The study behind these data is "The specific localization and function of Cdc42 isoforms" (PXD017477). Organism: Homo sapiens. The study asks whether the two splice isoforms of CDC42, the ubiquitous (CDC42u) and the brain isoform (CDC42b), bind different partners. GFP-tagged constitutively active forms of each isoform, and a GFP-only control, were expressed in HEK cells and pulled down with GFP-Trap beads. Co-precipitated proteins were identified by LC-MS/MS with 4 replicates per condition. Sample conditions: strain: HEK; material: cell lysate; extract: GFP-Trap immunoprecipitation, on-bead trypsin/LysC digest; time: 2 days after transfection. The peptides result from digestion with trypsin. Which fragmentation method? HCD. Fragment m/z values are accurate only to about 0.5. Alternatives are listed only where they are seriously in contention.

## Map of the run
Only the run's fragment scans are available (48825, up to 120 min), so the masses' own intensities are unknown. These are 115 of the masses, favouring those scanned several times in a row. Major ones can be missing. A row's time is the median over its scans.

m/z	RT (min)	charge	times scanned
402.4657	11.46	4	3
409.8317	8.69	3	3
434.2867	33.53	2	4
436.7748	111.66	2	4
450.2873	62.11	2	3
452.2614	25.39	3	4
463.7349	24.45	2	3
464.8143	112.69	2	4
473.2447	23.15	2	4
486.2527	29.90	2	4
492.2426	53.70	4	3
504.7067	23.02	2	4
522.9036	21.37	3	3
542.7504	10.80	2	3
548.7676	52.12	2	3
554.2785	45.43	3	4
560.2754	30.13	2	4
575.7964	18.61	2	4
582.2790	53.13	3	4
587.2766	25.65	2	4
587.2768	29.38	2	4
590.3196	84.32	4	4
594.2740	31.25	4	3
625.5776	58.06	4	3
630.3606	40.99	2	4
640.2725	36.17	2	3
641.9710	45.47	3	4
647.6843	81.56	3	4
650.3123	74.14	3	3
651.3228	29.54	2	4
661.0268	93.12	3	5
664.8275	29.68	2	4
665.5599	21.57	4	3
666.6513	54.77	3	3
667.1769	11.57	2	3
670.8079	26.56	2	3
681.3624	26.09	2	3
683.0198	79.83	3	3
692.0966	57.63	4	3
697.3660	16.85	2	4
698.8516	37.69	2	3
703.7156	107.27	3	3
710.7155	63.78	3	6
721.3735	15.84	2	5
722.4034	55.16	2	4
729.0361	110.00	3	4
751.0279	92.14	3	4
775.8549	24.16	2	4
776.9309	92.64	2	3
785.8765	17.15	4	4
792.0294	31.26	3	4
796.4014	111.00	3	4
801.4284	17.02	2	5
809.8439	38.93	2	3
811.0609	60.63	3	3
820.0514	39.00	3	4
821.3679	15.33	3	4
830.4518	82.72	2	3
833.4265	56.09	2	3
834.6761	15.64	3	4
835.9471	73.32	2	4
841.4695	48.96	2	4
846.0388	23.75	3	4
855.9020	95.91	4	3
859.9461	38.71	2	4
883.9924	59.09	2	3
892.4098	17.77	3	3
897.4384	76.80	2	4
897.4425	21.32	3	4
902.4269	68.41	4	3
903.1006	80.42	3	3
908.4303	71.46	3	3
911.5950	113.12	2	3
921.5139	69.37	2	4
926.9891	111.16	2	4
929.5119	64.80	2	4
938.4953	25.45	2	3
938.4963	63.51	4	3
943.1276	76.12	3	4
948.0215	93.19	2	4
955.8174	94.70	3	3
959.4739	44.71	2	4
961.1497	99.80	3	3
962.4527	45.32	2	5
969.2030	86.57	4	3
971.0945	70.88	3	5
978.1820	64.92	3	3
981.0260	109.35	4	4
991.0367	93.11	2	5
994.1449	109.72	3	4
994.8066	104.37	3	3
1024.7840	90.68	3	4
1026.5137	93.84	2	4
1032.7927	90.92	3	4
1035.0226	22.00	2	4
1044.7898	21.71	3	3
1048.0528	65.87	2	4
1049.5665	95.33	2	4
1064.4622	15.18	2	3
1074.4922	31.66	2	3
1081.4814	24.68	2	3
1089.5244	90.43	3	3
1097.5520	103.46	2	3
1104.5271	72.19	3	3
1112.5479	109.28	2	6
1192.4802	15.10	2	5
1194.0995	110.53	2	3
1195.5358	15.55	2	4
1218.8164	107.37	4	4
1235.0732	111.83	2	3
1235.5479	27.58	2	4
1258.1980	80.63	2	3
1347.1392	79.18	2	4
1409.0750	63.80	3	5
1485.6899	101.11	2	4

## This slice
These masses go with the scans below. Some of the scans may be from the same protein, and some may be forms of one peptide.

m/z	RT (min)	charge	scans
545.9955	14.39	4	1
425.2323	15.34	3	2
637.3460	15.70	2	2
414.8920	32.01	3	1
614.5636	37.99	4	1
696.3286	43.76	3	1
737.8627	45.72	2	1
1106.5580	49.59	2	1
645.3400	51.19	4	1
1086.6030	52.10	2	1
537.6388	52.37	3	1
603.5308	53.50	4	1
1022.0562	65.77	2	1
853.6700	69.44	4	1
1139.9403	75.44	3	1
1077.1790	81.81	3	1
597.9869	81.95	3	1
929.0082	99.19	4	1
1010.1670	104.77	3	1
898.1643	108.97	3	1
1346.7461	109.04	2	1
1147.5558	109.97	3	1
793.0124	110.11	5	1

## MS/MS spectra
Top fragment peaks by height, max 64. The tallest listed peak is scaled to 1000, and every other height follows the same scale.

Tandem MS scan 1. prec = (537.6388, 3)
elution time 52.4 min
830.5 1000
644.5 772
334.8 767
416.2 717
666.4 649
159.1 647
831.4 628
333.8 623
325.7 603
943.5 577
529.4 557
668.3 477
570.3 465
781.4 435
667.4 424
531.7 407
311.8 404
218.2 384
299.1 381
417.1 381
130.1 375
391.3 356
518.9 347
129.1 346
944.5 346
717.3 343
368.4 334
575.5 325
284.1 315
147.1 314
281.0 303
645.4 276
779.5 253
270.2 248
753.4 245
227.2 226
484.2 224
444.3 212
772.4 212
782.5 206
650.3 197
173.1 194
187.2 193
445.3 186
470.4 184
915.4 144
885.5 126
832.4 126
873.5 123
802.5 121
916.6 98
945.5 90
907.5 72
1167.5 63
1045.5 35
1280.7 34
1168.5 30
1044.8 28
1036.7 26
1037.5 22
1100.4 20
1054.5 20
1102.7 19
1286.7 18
Best candidate: SREHGTLWSLIIAK, probability 0.99
Source protein: E3 ubiquitin-protein ligase listerin (LTN1, O94822)
Fragment matches: 129.1 [y1-H2O] | 147.1 [y1] | 159.1 [imm W] | 187.2 [b3 2+] | 218.2 [y2] | 284.1 [b5 2+] | 334.8 [b6 2+] | 391.3 [b7 2+] | 416.2 [y7 2+] | 444.3 [y4] | 484.2 [b8 2+] | 518.9 [b9-H2O 2+] | 531.7 [prec-H2O 3+] | 644.5 [y6] | 645.4 [y6 iso1] | 650.3 [b6-H2O] | 668.3 [b6] | 753.4 [y13-H2O 2+ or a7] | 781.4 [b7] | 782.5 [b7 iso1] | 830.5 [y7] | 831.4 [y7 iso1] | 943.5 [y8] | 944.5 [y8 iso1] | 1044.8 [y9] | 1054.5 [b9] | 1167.5 [b10] | 1168.5 [b10 iso1] | 1280.7 [b11]

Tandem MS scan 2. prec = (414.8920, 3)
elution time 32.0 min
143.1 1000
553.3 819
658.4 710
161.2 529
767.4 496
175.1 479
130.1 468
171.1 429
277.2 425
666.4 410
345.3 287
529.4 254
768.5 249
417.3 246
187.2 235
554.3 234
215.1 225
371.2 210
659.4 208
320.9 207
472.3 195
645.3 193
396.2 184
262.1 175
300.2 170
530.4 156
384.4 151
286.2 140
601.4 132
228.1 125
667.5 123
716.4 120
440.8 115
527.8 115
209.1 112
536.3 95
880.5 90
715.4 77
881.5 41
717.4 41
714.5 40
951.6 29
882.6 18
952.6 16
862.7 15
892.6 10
Best candidate: TSCALTIHAIGR, probability 0.90
Source protein: Proteasome adapter and scaffold protein ECM29 (ECPAS, Q5VYK3)
Fragment matches: 161.2 [a2] | 171.1 [b2-H2O] | 175.1 [y1] | 215.1 [y2-NH3] | 277.2 [y5 2+] | 345.3 [y3] | 384.4 [y7 2+] | 440.8 [y8 2+ or b9-H2O 2+] | 527.8 [y10 2+] | 536.3 [y5-NH3] | 553.3 [y5] | 554.3 [y5 iso1] | 666.4 [y6] | 667.5 [y6 iso1] | 767.4 [y7] | 768.5 [y7 iso1] | 880.5 [y8] | 881.5 [y8 iso1] | 951.6 [y9] | 952.6 [y9 iso1]

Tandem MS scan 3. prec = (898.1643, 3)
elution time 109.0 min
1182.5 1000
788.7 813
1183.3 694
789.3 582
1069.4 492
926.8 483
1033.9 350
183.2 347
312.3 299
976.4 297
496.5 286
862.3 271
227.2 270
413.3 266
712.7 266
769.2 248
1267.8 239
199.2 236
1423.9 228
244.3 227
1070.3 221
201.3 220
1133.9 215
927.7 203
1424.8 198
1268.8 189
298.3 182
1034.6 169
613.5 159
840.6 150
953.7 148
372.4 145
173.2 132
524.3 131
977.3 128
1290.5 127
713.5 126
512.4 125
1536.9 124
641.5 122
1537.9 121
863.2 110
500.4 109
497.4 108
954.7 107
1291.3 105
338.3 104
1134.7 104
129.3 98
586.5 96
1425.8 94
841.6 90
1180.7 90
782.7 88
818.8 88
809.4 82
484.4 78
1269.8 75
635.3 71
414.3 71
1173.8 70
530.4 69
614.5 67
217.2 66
Best candidate: ISEPEADVESVLGVSNLLQVLQKPK, probability 0.99
Source protein: E3 ubiquitin-protein ligase listerin (LTN1, O94822)
Fragment matches: 129.3 [y1-H2O] | 173.2 [a2] | 183.2 [b2-H2O] | 201.3 [b2] | 227.2 [y2-NH3] | 244.3 [y2] | 312.3 [b3-H2O] | 372.4 [y3] | 500.4 [y4] | 613.5 [y5] | 614.5 [y5 iso1] | 635.3 [b12 2+] | 712.7 [y6 or y13 2+] | 769.2 [y14 2+] | 788.7 [y22 3+] | 818.8 [y15 2+] | 840.6 [y7] | 862.3 [y16 2+] | 926.8 [y17 2+] | 953.7 [y8] | 954.7 [y8 iso1] | 976.4 [y18 2+] | 1033.9 [y19 2+] | 1069.4 [y20 2+] | 1133.9 [y21 2+] | 1180.7 [y10] | 1182.5 [y22 2+] | 1267.8 [y11] | 1268.8 [y11 iso1] | 1290.5 [y24 2+] | 1423.9 [y13] | 1424.8 [y13 iso1] | 1536.9 [y14] | 1537.9 [y14 iso1]

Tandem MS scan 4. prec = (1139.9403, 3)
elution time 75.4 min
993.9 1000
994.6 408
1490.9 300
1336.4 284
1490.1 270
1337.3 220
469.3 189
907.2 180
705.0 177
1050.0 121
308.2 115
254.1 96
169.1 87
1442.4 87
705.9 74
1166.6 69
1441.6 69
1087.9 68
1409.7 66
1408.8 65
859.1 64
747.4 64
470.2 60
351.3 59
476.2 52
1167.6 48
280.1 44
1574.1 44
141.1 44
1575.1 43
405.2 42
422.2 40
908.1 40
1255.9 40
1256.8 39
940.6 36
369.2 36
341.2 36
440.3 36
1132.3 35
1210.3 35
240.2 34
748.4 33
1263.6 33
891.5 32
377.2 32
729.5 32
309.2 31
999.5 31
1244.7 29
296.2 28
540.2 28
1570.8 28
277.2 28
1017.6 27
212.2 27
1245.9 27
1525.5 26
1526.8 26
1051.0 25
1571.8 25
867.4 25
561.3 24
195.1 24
Best candidate: ASLPAPPLPGVNSSSETPPPLPPKSPSFQAPPQK, probability 0.90
Source protein: WAS/WASL-interacting protein family member 3 (WIPF3, A6NGB9)
Fragment matches: 141.1 [b2-H2O] | 254.1 [b3-H2O] | 351.3 [b4-H2O] | 369.2 [b4] | 422.2 [b5-H2O] | 440.3 [b5] | 469.3 [y4] | 470.2 [y4 iso1] | 540.2 [y5] | 705.0 [y13 2+ or y20-H2O 3+] | 729.5 [b8-H2O] | 747.4 [b8] | 748.4 [b8 iso1] | 907.2 [y17 2+] | 993.9 [y29 3+] | 999.5 [y9] | 1050.0 [y31 3+] | 1166.6 [b24 2+] | 1336.4 [y26 2+] | 1408.8 [y13] | 1409.7 [y13 iso1] | 1441.6 [y28 2+] | 1490.1 [y29 2+] | 1525.5 [y30 2+] | 1574.1 [y31 2+]

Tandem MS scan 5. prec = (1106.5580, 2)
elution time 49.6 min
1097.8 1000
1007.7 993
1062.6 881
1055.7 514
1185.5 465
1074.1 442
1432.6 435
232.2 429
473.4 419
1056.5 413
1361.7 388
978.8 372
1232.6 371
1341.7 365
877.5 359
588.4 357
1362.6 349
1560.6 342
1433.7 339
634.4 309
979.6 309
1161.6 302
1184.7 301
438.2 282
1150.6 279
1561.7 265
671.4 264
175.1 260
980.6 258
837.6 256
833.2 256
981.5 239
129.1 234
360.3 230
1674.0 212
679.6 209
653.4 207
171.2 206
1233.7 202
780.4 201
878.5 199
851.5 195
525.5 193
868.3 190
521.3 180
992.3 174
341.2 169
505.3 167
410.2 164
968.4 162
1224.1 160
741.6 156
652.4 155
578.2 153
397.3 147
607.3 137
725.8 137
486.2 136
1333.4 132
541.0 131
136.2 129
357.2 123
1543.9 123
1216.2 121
Best candidate: TPGPWLQAEAVGQSSDDIKGR, probability 0.99
Source protein: WAS/WASL-interacting protein family member 3 (WIPF3, A6NGB9)
Fragment matches: 171.2 [a2] | 175.1 [y1] | 232.2 [y2] | 360.3 [y3] | 473.4 [y4] | 521.3 [b5-H2O] | 588.4 [y5] | 634.4 [b6-H2O] | 652.4 [b6] | 780.4 [b7] | 837.6 [y16 2+] | 851.5 [b8] | 877.5 [y8] | 878.5 [y8 iso1] | 1007.7 [y19 2+] | 1056.5 [y20 2+] | 1062.6 [y10] | 1097.8 [prec-H2O 2+] | 1150.6 [b11] | 1161.6 [y11] | 1232.6 [y12] | 1233.7 [y12 iso1] | 1361.7 [y13] | 1362.6 [y13 iso1] | 1432.6 [y14] | 1433.7 [y14 iso1] | 1560.6 [y15] | 1561.7 [y15 iso1] | 1674.0 [y16]

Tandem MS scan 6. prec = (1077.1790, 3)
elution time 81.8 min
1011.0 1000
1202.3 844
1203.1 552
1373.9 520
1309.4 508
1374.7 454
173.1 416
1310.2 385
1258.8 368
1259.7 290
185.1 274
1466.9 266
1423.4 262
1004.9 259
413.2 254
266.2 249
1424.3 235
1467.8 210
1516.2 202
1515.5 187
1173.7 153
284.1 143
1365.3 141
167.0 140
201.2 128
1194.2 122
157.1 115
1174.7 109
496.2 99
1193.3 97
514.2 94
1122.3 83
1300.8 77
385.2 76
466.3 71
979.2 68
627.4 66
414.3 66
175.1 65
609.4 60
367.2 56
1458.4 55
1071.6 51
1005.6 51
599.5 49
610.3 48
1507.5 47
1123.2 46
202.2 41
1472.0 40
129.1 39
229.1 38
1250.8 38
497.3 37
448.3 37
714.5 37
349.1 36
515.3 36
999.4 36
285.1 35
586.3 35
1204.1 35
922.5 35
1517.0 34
Best candidate: no peptide assigned

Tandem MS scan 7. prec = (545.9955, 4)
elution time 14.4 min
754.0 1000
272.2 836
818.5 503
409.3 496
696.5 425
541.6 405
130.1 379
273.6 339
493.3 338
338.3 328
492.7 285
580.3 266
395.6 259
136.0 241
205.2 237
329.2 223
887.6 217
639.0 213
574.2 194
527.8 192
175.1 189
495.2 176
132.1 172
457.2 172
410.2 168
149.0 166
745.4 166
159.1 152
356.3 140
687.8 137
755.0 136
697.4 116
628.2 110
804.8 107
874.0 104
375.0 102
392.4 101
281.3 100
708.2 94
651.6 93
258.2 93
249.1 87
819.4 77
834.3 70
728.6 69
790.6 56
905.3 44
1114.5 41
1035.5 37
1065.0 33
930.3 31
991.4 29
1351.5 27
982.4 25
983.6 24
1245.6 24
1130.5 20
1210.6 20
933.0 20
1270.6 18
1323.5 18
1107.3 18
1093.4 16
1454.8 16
Best candidate: RRHYNGEAYEDDEHHPR, probability 0.99
Source protein: DnaJ homolog subfamily A member 1 (DNAJA1, P31689)
Fragment matches: 136.0 [imm Y] | 175.1 [y1] | 205.2 [y3 2+] | 272.2 [y2] | 273.6 [y4 2+] | 338.3 [y5 2+] | 395.6 [y6 2+] | 409.3 [y3] | 410.2 [y3 iso1] | 457.2 [b7 2+] | 492.7 [b8 2+] | 541.6 [prec-H2O 4+] | 574.2 [b9 2+] | 639.0 [b10 2+] | 696.5 [b11 2+] | 754.0 [b12 2+] | 790.6 [y6] | 818.5 [b13 2+] | 905.3 [y7] | 1130.5 [b9-NH3] | 1454.8 [y12]

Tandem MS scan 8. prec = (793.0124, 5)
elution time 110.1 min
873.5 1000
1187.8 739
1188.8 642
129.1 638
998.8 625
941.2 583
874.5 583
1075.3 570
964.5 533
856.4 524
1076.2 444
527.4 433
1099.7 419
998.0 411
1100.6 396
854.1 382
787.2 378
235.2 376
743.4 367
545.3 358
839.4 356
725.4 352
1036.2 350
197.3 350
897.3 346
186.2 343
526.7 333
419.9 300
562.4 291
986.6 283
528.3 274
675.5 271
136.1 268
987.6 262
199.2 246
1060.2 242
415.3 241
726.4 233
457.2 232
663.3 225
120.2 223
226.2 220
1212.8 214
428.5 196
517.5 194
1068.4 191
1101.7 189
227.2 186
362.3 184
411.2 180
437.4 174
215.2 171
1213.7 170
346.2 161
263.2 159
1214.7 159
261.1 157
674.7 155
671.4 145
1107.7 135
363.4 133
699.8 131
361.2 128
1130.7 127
Best candidate: QCELAPTLLTAMEGKPQPQQDSLMHLLIPTLFHMK with an M+1 precursor, probability 0.90
Source protein: Proteasome adapter and scaffold protein ECM29 (ECPAS, Q5VYK3)
Fragment matches: 120.2 [imm F] | 129.1 [y1-H2O] | 261.1 [y2-NH3] | 361.2 [b3] | 415.3 [y3] | 437.4 [y7 2+] | 457.2 [b4-NH3] | 545.3 [b5] | 562.4 [y4] | 675.5 [y5 or y11 2+] | 725.4 [b7-H2O] | 743.4 [b7] | 839.4 [b8-NH3] | 854.1 [y22 3+] | 856.4 [b8] | 873.5 [y7] | 874.5 [y7 iso1] | 964.5 [y25 3+] | 986.6 [y8] | 998.0 [y26 3+] | 1075.3 [y18 2+] | 1099.7 [y9] | 1187.8 [y20 2+] | 1212.8 [y10] | 1213.7 [y10 iso1]

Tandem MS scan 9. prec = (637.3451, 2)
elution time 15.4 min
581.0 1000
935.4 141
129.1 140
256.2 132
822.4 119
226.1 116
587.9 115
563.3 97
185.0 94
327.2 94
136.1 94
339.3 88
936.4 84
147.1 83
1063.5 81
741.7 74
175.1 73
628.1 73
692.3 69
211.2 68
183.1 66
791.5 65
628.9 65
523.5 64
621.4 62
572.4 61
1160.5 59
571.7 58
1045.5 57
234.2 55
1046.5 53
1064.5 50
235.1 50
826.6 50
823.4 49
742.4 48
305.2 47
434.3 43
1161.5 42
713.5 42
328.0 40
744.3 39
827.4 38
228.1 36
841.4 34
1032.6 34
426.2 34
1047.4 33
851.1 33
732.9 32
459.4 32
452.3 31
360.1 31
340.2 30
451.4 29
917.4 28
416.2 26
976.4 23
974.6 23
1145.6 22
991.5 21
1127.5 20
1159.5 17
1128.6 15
Best candidate: IPQLMKEEASK, probability 0.99
Source protein: E3 ubiquitin-protein ligase listerin (LTN1, O94822)
Fragment matches: 129.1 [y1-H2O] | 147.1 [y1] | 183.1 [a2] | 211.2 [b2] | 234.2 [y2] | 305.2 [y3] | 339.3 [b3] | 416.2 [y4-H2O] | 452.3 [b4] | 563.3 [y5] | 581.0 [y10 2+] | 822.4 [y7] | 917.4 [y8-H2O] | 935.4 [y8] | 936.4 [y8 iso1] | 1045.5 [y9-H2O] | 1063.5 [y9] | 1064.5 [y9 iso1] | 1127.5 [b10] | 1128.6 [b10 iso1]

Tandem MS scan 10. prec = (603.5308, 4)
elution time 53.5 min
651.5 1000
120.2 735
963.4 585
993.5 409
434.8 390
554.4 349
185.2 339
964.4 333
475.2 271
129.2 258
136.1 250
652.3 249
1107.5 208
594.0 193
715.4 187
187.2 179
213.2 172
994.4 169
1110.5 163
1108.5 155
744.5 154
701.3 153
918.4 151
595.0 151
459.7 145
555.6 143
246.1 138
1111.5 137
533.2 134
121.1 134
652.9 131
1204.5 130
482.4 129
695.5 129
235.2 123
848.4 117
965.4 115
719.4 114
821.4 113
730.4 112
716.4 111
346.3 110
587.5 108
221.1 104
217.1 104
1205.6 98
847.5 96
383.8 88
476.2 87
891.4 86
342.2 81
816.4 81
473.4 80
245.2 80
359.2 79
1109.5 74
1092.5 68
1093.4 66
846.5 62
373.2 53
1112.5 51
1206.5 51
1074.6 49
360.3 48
Best candidate: FTFHSVEDFPPPDEYKPCQK, probability 0.90
Source protein: WAS/WASL-interacting protein family member 3 (WIPF3, A6NGB9)
Fragment matches: 120.2 [imm F] | 136.1 [imm Y] | 221.1 [a2] | 383.8 [y6 2+] | 434.8 [y11 3+] | 475.2 [y4] | 476.2 [y4 iso1] | 482.4 [b8 2+] | 533.2 [b4] | 554.4 [y9 2+] | 651.5 [y11 2+] | 652.9 [b11 2+] | 701.3 [b12 2+ or b6-H2O] | 719.4 [b6] | 848.4 [b7] | 963.4 [b8] | 964.4 [b8 iso1] | 993.5 [y8-NH3] | 994.4 [y8-NH3 iso1] | 1092.5 [b9-H2O] | 1107.5 [y9] | 1108.5 [y9 iso1] | 1110.5 [b9] | 1111.5 [b9 iso1] | 1204.5 [y10] | 1205.6 [y10 iso1]

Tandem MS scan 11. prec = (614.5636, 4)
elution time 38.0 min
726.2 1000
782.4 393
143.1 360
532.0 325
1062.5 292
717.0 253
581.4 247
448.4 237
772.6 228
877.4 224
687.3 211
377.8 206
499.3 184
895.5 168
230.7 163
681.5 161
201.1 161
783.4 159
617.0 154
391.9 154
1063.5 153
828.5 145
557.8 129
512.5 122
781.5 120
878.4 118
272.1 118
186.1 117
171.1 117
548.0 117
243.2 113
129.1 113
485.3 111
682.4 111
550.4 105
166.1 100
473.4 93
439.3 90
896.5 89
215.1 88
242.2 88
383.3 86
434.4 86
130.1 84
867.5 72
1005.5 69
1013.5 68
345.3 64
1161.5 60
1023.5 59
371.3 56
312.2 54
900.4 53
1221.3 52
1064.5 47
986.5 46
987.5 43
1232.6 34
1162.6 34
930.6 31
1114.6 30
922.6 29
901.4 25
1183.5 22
Compared with scan 5, this peptide measures about 243.12 Da heavier. Shared peaks include that scan's y4, y8, y10, y11 and y12. Moved by the same mass: scan 5's b6 to 895.5 (b8 here), b7 to 1023.5 (b9 here).
Best candidate: SRTPGPWLQAEAVGQSSDDIKGR, probability 0.99
Source protein: WAS/WASL-interacting protein family member 3 (WIPF3, A6NGB9)
Fragment matches: 215.1 [y2-NH3] | 345.3 [b3] | 391.9 [b7 2+] | 439.3 [y8 2+ or b8-H2O 2+] | 448.4 [b8 2+] | 473.4 [y4] | 499.3 [b5] | 512.5 [b9 2+] | 532.0 [y10 2+] | 548.0 [b10 2+] | 581.4 [y11 2+] | 617.0 [y12 2+] | 681.5 [y13 2+] | 717.0 [y14 2+ or b14-H2O 2+] | 726.2 [b14 2+] | 782.4 [b7] | 783.4 [b7 iso1] | 828.5 [y16-H2O 2+] | 867.5 [a8] | 877.4 [y8] | 895.5 [b8] | 896.5 [b8 iso1] | 930.6 [y17 2+] | 1023.5 [b9] | 1062.5 [y10] | 1063.5 [y10 iso1] | 1161.5 [y11] | 1162.6 [y11 iso1] | 1232.6 [y12]

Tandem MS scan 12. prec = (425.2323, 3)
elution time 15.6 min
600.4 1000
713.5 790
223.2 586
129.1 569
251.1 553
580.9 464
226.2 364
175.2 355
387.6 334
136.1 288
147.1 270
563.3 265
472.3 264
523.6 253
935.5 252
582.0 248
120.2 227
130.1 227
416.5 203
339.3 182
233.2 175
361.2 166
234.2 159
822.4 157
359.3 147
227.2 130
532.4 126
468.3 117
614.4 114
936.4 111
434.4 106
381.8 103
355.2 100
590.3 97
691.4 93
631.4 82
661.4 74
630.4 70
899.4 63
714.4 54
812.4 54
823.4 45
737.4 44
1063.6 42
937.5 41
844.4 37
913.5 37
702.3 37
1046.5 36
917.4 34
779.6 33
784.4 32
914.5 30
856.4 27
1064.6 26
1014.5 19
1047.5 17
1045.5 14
Same neutral mass as scan 9, in a different charge state and at about the same time. The peaks in common include scan 9's b3, y1, y2, y5, y7, y8, y9 and y10 2+.
Best candidate: IPQLMKEEASK, probability 0.99
Source protein: E3 ubiquitin-protein ligase listerin (LTN1, O94822)
Fragment matches: 129.1 [y1-H2O] | 147.1 [y1] | 234.2 [y2] | 339.3 [b3] | 355.2 [y9 3+] | 387.6 [y10 3+] | 434.4 [y4 or b4-H2O] | 468.3 [y8 2+] | 532.4 [y9 2+] | 563.3 [y5] | 580.9 [y10 2+] | 691.4 [y6] | 822.4 [y7] | 823.4 [y7 iso1] | 917.4 [y8-H2O] | 935.5 [y8] | 936.4 [y8 iso1] | 1045.5 [y9-H2O] | 1063.6 [y9] | 1064.6 [y9 iso1]

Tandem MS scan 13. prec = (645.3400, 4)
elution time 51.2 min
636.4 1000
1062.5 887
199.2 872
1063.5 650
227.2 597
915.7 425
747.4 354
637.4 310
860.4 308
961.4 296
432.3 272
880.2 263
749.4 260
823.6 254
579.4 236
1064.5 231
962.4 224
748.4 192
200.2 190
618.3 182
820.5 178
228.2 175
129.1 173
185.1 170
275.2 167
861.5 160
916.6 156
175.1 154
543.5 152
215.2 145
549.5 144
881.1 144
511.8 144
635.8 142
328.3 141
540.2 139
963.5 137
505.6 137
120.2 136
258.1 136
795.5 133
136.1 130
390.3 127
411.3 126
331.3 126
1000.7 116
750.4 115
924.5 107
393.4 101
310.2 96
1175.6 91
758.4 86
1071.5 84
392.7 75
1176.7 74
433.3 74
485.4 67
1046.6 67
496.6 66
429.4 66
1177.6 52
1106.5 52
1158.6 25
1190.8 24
Best candidate: TTKDNHSPEIQHGSLLALGFTVGR, probability 0.99
Source protein: Proteasome adapter and scaffold protein ECM29 (ECPAS, Q5VYK3)
Fragment matches: 120.2 [imm F] | 175.1 [y1] | 185.1 [b2-H2O] | 215.2 [y2-NH3] | 331.3 [y3 or b3] | 392.7 [b7 2+] | 429.4 [b4-NH3] | 432.3 [y4] | 433.3 [y4 iso1] | 511.8 [b14 3+] | 549.5 [b15 3+] | 579.4 [y5] | 618.3 [y6-H2O] | 636.4 [y6] | 637.4 [y6 iso1] | 749.4 [y7] | 750.4 [y7 iso1] | 820.5 [y8] | 823.6 [b15 2+] | 880.2 [b16 2+] | 915.7 [b17 2+] | 1000.7 [b19 2+] | 1046.6 [y10] | 1106.5 [b10-NH3] | 1190.8 [y12]

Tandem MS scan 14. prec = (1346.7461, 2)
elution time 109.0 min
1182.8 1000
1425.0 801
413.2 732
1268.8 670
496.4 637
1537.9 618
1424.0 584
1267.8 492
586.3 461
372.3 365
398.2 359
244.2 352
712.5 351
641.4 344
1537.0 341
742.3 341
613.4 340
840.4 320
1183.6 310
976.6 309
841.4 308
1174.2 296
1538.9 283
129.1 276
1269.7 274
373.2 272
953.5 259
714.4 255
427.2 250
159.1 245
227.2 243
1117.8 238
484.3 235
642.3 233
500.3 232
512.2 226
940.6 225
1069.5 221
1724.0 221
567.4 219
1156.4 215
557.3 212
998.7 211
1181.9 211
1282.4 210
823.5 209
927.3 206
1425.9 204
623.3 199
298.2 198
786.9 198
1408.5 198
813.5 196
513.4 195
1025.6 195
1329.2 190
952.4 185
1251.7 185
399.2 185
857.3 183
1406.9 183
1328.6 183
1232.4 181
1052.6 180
The same neutral mass as scan 3, at another charge and at about the same time. Recurring here: that scan's y3, y4, y5, y7, y8, y11, y13 and y14.
Best candidate: ISEPEADVESVLGVSNLLQVLQKPK, probability 0.99
Source protein: E3 ubiquitin-protein ligase listerin (LTN1, O94822)
Fragment matches: 129.1 [y1-H2O] | 227.2 [y2-NH3] | 244.2 [y2] | 372.3 [y3] | 427.2 [b4] | 500.3 [y4] | 613.4 [y5] | 712.5 [y6] | 714.4 [a7] | 742.3 [b7] | 813.5 [a8] | 823.5 [y7-NH3 or b8-H2O] | 840.4 [y7] | 952.4 [b9-H2O] | 953.5 [y8] | 1156.4 [b11] | 1267.8 [y11] | 1269.7 [b12] | 1424.0 [y13] | 1537.0 [y14]

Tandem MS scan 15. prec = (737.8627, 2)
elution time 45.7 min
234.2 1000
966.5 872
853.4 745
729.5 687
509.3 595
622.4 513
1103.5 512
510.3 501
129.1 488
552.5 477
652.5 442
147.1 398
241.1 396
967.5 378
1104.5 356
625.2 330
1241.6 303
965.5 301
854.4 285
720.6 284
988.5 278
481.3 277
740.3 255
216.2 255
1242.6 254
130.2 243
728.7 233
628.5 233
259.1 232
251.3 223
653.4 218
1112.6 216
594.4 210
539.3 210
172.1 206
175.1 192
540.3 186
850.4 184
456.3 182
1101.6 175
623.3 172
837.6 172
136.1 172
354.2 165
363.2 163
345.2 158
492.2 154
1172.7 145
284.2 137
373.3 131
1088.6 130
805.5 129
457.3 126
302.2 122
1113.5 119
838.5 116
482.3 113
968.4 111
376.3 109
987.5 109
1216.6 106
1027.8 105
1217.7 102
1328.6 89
Best candidate: NGSLHIIDDFESK, probability 0.99
Source protein: WAS/WASL-interacting protein family member 3 (WIPF3, A6NGB9)
Fragment matches: 129.1 [y1-H2O] | 147.1 [y1] | 172.1 [b2] | 216.2 [y2-H2O] | 234.2 [y2] | 241.1 [b3-H2O] | 259.1 [b3] | 345.2 [y3-H2O] | 354.2 [b4-H2O] | 363.2 [y3] | 481.3 [a5] | 492.2 [b5-NH3 or y4-H2O] | 509.3 [b5] | 552.5 [y9 2+] | 622.4 [b6] | 623.3 [b6 iso1] | 625.2 [y5] | 652.5 [y11 2+] | 728.7 [prec-H2O 2+] | 740.3 [y6] | 850.4 [b8] | 853.4 [y7] | 854.4 [y7 iso1] | 965.5 [b9] | 966.5 [y8] | 967.5 [y8 iso1] | 1103.5 [y9] | 1104.5 [y9 iso1] | 1112.6 [b10] | 1113.5 [b10 iso1] | 1216.6 [y10] | 1241.6 [b11] | 1242.6 [b11 iso1] | 1328.6 [b12]

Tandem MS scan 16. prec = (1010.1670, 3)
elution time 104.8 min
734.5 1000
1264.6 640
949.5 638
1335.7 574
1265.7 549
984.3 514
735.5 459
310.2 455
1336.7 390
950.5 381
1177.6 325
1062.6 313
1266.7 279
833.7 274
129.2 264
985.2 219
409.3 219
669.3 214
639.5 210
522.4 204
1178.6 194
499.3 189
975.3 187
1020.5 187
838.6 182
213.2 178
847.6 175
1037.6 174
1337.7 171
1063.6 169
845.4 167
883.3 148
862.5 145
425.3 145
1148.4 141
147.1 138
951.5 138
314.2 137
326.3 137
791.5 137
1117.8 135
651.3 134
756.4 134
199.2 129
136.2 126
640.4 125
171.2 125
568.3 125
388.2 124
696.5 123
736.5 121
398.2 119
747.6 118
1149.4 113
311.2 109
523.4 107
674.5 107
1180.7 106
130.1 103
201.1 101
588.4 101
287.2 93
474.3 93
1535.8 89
Best candidate: TPDGQGLSTYKELCSLASDLSQPDLVYK, probability 0.90
Source protein: Proteasome adapter and scaffold protein ECM29 (ECPAS, Q5VYK3)
Fragment matches: 129.2 [y1-H2O] | 136.2 [imm Y] | 147.1 [y1] | 171.2 [a2] | 199.2 [b2] | 310.2 [y2] | 314.2 [b3] | 409.3 [y3] | 499.3 [b5] | 522.4 [y4] | 639.5 [b12 2+] | 651.3 [b7-H2O] | 669.3 [b7] | 734.5 [y6] | 735.5 [y6 iso1] | 747.6 [b14 2+] | 756.4 [b8] | 845.4 [y7-NH3] | 847.6 [b16 2+] | 862.5 [y7] | 883.3 [b17 2+] | 949.5 [y8] | 950.5 [y8 iso1] | 984.3 [b19 2+] | 1020.5 [b10] | 1062.6 [y9] | 1063.6 [y9 iso1] | 1148.4 [b22 2+ or b11] | 1177.6 [y10] | 1178.6 [y10 iso1] | 1180.7 [y21 2+] | 1264.6 [y11] | 1335.7 [y12] | 1336.7 [y12 iso1] | 1535.8 [y14]

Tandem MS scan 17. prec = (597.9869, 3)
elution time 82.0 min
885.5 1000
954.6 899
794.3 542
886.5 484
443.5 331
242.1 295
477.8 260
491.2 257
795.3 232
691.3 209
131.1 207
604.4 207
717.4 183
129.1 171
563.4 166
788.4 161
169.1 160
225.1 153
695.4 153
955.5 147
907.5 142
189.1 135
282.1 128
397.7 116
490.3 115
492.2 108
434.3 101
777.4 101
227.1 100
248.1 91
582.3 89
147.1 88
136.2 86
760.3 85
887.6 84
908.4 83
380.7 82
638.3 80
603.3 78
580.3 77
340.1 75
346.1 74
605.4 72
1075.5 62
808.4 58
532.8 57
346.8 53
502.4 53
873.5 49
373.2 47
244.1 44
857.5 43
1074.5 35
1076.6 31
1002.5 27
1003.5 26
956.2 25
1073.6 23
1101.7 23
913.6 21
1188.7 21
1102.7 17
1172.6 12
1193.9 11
Best candidate: KEFSAQCIPALLGWTK, probability 0.90
Source protein: E3 ubiquitin-protein ligase listerin (LTN1, O94822)
Fragment matches: 129.1 [y1-H2O] | 147.1 [y1] | 248.1 [y2] | 282.1 [b5 2+] | 346.1 [b6 2+] | 397.7 [b7 2+] | 434.3 [y3] | 443.5 [y8 2+] | 491.2 [y4] | 563.4 [b5] | 604.4 [y5] | 605.4 [y5 iso1] | 691.3 [b6] | 717.4 [y6] | 777.4 [b7-NH3] | 788.4 [y7] | 794.3 [b7] | 795.3 [b7 iso1] | 885.5 [y8] | 886.5 [y8 iso1] | 907.5 [b8] | 908.4 [b8 iso1] | 1075.5 [b10] | 1076.6 [b10 iso1] | 1101.7 [y10] | 1102.7 [y10 iso1] | 1188.7 [b11]

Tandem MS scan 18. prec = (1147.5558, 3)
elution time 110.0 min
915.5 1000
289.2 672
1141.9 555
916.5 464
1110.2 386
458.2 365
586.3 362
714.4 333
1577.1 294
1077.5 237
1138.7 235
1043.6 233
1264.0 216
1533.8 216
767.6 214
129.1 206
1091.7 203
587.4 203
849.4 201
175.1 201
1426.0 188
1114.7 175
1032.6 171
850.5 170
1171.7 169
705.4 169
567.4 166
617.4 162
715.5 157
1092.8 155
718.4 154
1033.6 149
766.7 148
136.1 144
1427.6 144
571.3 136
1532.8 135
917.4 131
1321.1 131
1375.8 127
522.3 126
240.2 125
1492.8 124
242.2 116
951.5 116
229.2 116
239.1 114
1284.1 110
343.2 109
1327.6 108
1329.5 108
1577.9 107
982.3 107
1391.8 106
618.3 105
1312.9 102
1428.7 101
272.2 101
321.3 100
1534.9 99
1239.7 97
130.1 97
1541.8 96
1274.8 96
Best candidate: RGEDLFMCM[+15.9949]DIQLVE[-18.0106]ALCGFQKPISTLDNR, probability 0.25 / RGEDLFMCM[+15.9949]D[-18.0106]IQLVEALCGFQKPISTLDNR, probability 0.10
Too few site-determining ions to place the modification firmly.
Source protein: DnaJ homolog subfamily A member 1 (DNAJA1, P31689), if the peptide is right
Fragment matches for the leading candidate: 129.1 [a1] | 175.1 [y1] | 272.2 [y2-NH3] | 289.2 [y2] | 343.2 [b3] | 458.2 [b4] | 522.3 [y9 2+] | 571.3 [b5] | 586.3 [y10 2+ or y16-H2O 3+] | 618.3 [y5] | 705.4 [y6] | 718.4 [b6] | 849.4 [b7] | 915.5 [y8] | 916.5 [y8 iso1] | 982.3 [b17 2+] | 1043.6 [y9] | 1141.9 [prec-H2O 3+] | 1171.7 [y10] | 1264.0 [b22 2+] | 1327.6 [b11] | 1375.8 [y12] | 1427.6 [a12] | 1577.1 [b28 2+]

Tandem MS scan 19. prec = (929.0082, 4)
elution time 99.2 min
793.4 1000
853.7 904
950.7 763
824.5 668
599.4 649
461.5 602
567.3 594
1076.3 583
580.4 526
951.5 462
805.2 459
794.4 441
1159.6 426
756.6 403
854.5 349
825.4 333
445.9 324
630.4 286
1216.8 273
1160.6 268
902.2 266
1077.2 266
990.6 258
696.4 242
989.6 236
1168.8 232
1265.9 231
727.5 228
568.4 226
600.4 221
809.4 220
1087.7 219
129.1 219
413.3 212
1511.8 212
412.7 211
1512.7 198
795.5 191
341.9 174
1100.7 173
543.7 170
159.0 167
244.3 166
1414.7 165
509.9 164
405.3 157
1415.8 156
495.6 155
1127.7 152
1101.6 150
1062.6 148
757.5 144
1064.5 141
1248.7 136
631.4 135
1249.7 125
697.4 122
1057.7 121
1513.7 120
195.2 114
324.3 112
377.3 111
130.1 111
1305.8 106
Best candidate: PVPPPPPPPLPPPPPPLGAPPPPPPSAPPVSTDTSSLR with an M+1 precursor, probability 0.35
Source protein: WAS/WASL-interacting protein family member 3 (WIPF3, A6NGB9), if the peptide is right
Fragment matches: 341.9 [b7 2+] | 567.3 [b6-H2O] | 568.4 [b6-H2O iso1] | 580.4 [y11 2+] | 756.6 [y15 2+] | 805.2 [y16 2+] | 853.7 [y17 2+] | 902.2 [y18 2+] | 950.7 [y19 2+] | 989.6 [b10] | 1062.6 [y10] | 1159.6 [y11] | 1160.6 [y11 iso1] | 1216.8 [y25 2+] | 1414.7 [y14] | 1415.8 [y14 iso1] | 1511.8 [y15] | 1512.7 [y15 iso1]

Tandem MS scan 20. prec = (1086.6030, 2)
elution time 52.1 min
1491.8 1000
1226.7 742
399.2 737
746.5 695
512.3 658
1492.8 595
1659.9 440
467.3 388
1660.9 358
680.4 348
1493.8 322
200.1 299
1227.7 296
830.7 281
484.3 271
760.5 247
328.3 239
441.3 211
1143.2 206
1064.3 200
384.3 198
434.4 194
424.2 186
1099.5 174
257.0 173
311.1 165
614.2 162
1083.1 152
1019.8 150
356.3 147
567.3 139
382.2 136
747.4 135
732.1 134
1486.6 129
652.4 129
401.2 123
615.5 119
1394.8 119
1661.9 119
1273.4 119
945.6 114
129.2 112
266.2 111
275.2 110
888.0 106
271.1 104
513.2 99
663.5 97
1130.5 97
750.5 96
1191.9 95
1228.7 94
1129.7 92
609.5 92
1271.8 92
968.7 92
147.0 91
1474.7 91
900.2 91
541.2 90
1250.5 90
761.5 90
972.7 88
Best candidate: AGAQALPAPPAPPGSQPFLQKK with an M+1 precursor, probability 0.99
Source protein: WAS/WASL-interacting protein family member 3 (WIPF3, A6NGB9)
Fragment matches: 129.2 [b2 or y1-H2O] | 147.0 [y1] | 200.1 [b3] | 275.2 [y2] | 311.1 [b4-NH3] | 328.3 [b4] | 382.2 [b5-NH3] | 399.2 [b5] | 484.3 [a6] | 512.3 [b6] | 513.2 [b6 iso1] | 652.4 [a8] | 663.5 [y5] | 680.4 [b8] | 746.5 [y14 2+] | 760.5 [y6] | 761.5 [y6 iso1] | 830.7 [y16 2+] | 945.6 [b11] | 1129.7 [y10] | 1226.7 [y11] | 1227.7 [y11 iso1] | 1394.8 [y13] | 1491.8 [y14] | 1492.8 [y14 iso1] | 1659.9 [y16] | 1660.9 [y16 iso1]

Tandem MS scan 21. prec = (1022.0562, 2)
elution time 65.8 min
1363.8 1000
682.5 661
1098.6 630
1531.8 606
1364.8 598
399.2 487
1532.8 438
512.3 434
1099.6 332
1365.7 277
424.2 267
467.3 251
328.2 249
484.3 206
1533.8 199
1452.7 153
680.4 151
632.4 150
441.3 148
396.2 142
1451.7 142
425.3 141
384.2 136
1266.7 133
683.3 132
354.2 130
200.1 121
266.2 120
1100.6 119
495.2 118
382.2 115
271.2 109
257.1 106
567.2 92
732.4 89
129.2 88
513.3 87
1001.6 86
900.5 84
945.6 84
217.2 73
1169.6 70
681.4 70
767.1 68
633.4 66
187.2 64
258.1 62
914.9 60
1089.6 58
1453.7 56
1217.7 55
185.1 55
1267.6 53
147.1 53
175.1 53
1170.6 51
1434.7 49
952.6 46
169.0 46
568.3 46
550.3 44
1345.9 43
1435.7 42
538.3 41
Best candidate: AGAQALPAPPAPPGSQPFLQK, probability 0.99
Source protein: WAS/WASL-interacting protein family member 3 (WIPF3, A6NGB9)
Fragment matches: 129.2 [b2 or y1-H2O] | 147.1 [y1] | 200.1 [b3] | 257.1 [y2-H2O] | 328.2 [b4] | 382.2 [b5-NH3] | 399.2 [b5] | 484.3 [a6] | 495.2 [b6-NH3] | 512.3 [b6] | 513.3 [b6 iso1] | 632.4 [y5] | 633.4 [y5 iso1] | 680.4 [b8] | 681.4 [b8 iso1] | 682.5 [y13 2+] | 945.6 [b11] | 1001.6 [y9] | 1098.6 [y10] | 1099.6 [y10 iso1] | 1169.6 [y11] | 1170.6 [y11 iso1] | 1266.7 [y12] | 1267.6 [y12 iso1] | 1345.9 [y13-H2O] | 1363.8 [y13] | 1364.8 [y13 iso1] | 1434.7 [y14] | 1435.7 [y14 iso1] | 1531.8 [y15] | 1532.8 [y15 iso1]

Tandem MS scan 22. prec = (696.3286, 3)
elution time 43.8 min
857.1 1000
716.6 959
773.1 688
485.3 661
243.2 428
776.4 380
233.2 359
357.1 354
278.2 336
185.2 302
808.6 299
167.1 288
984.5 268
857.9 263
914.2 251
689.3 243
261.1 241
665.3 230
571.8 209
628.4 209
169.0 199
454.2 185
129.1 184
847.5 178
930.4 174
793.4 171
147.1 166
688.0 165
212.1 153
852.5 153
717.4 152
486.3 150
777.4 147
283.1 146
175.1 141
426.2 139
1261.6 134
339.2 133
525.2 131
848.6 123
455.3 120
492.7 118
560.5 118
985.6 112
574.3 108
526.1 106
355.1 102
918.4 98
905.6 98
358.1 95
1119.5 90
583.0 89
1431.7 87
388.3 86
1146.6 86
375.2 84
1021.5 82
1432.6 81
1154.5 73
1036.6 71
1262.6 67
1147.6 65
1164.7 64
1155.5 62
Best candidate: EMNPALGIDCLHKGTNDMK, probability 0.90
Source protein: T-complex protein 1 subunit epsilon (CCT5, P48643)
Fragment matches: 129.1 [y1-H2O] | 147.1 [y1] | 233.2 [a2] | 243.2 [b2-H2O] | 261.1 [b2] | 278.2 [y2] | 357.1 [b3-H2O or b7 2+] | 375.2 [b3] | 454.2 [b4-H2O] | 525.2 [b5-H2O] | 571.8 [y16 3+] | 628.4 [a6] | 665.3 [y6] | 688.0 [y12 2+] | 716.6 [y13 2+] | 773.1 [y14 2+] | 776.4 [y7-NH3] | 777.4 [y7-NH3 iso1] | 793.4 [y7] | 808.6 [y15 2+] | 857.1 [y16 2+] | 905.6 [b17 2+] | 914.2 [y17 2+] | 930.4 [y8] | 1146.6 [y10] | 1147.6 [y10 iso1] | 1261.6 [y11] | 1262.6 [y11 iso1] | 1431.7 [y13] | 1432.6 [y13 iso1]

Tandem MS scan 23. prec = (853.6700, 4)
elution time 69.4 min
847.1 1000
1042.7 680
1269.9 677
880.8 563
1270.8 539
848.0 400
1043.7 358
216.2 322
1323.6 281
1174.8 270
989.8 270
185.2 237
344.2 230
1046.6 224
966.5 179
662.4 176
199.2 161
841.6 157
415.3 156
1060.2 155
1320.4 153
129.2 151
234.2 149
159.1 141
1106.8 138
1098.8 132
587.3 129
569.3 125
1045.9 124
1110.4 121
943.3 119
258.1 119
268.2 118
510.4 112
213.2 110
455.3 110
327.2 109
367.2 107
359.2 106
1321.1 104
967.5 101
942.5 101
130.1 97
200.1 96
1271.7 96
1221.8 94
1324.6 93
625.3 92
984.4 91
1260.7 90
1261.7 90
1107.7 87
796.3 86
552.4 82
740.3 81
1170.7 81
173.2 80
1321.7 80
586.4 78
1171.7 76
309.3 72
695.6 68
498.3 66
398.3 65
Against scan 15, this peptide measures about 1936.94 Da heavier. Shared peaks include scan 15's y2, y5, y6, y8 and y9 2+.
Best candidate: SQQATAWTPTQQPGGQLRN(deam)GSLHIIDDFESK, probability 0.75 / SQQATAWTPTQQPGGQ(deam)LRNGSLHIIDDFESK, probability 0.10
Too few site-determining ions to place the modification firmly.
Source protein: WAS/WASL-interacting protein family member 3 (WIPF3, A6NGB9)
Fragment matches for the leading candidate: 129.2 [y1-H2O] | 159.1 [imm W] | 199.2 [b2-NH3] | 216.2 [b2] | 234.2 [y2] | 327.2 [b3-NH3] | 344.2 [b3] | 398.3 [b4-NH3] | 415.3 [b4] | 498.3 [b5-H2O] | 510.4 [y4] | 552.4 [y9 2+] | 569.3 [b6-H2O] | 587.3 [b6] | 625.3 [y5] | 695.6 [y19 3+] | 740.3 [y6] | 847.1 [y23 3+] | 880.8 [y24 3+] | 942.5 [y25 3+] | 966.5 [y8] | 967.5 [y8 iso1] | 1042.7 [y19 2+] | 1098.8 [b21 2+] | 1106.8 [y20 2+] | 1170.7 [y21 2+] | 1260.7 [y23-H2O 2+] | 1269.9 [y23 2+] | 1320.4 [y24 2+]

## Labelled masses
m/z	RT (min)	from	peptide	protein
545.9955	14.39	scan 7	RRHYNGEAYEDDEHHPR	DNAJA1
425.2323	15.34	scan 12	IPQLMKEEASK	LTN1
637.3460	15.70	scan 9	IPQLMKEEASK	LTN1
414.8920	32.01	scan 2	TSCALTIHAIGR	ECPAS
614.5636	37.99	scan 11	SRTPGPWLQAEAVGQSSDDIKGR	WIPF3
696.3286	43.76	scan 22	EMNPALGIDCLHKGTNDMK	CCT5
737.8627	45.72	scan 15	NGSLHIIDDFESK	WIPF3
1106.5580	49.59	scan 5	TPGPWLQAEAVGQSSDDIKGR	WIPF3
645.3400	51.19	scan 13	TTKDNHSPEIQHGSLLALGFTVGR	ECPAS
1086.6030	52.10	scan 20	AGAQALPAPPAPPGSQPFLQKK with an M+1 precursor	WIPF3
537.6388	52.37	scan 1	SREHGTLWSLIIAK	LTN1
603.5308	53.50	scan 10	FTFHSVEDFPPPDEYKPCQK	WIPF3
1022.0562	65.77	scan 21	AGAQALPAPPAPPGSQPFLQK	WIPF3
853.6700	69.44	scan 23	SQQATAWTPTQQPGGQLRN(deam)GSLHIIDDFESK (site uncertain)	WIPF3
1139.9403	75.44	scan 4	ASLPAPPLPGVNSSSETPPPLPPKSPSFQAPPQK	WIPF3
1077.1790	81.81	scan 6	not assigned	-
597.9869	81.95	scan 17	KEFSAQCIPALLGWTK	LTN1
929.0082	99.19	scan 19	PVPPPPPPPLPPPPPPLGAPPPPPPSAPPVSTDTSSLR with an M+1 precursor (only a guess)	WIPF3, if the peptide is right
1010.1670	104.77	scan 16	TPDGQGLSTYKELCSLASDLSQPDLVYK	ECPAS
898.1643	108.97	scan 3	ISEPEADVESVLGVSNLLQVLQKPK	LTN1
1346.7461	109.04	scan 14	ISEPEADVESVLGVSNLLQVLQKPK	LTN1
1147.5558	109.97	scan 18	RGEDLFMCM[+15.9949]DIQLVE[-18.0106]ALCGFQKPISTLDNR (only a guess)	DNAJA1, if the peptide is right
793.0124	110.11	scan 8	QCELAPTLLTAMEGKPQPQQDSLMHLLIPTLFHMK with an M+1 precursor	ECPAS

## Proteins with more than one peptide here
- Scans 1, 3, 9, 12, 14 and 17: 4 peptides of E3 ubiquitin-protein ligase listerin (LTN1, O94822). These scans cover residues 286-296, 502-526, 1081-1094 and 1140-1155 of its 1766 residues.
- Scans 2, 8, 13 and 16: 4 peptides of Proteasome adapter and scaffold protein ECM29 (ECPAS, Q5VYK3). These scans cover residues 115-149, 739-762, 1057-1084 and 1457-1468 of its 1845 residues.
- Scans 4, 5, 10, 11, 15, 20, 21 and 23: 8 peptides of WAS/WASL-interacting protein family member 3 (WIPF3, A6NGB9). These scans cover residues 306-361, 392-442 and 451-473 of its 483 residues. Scan 19 may belong here too.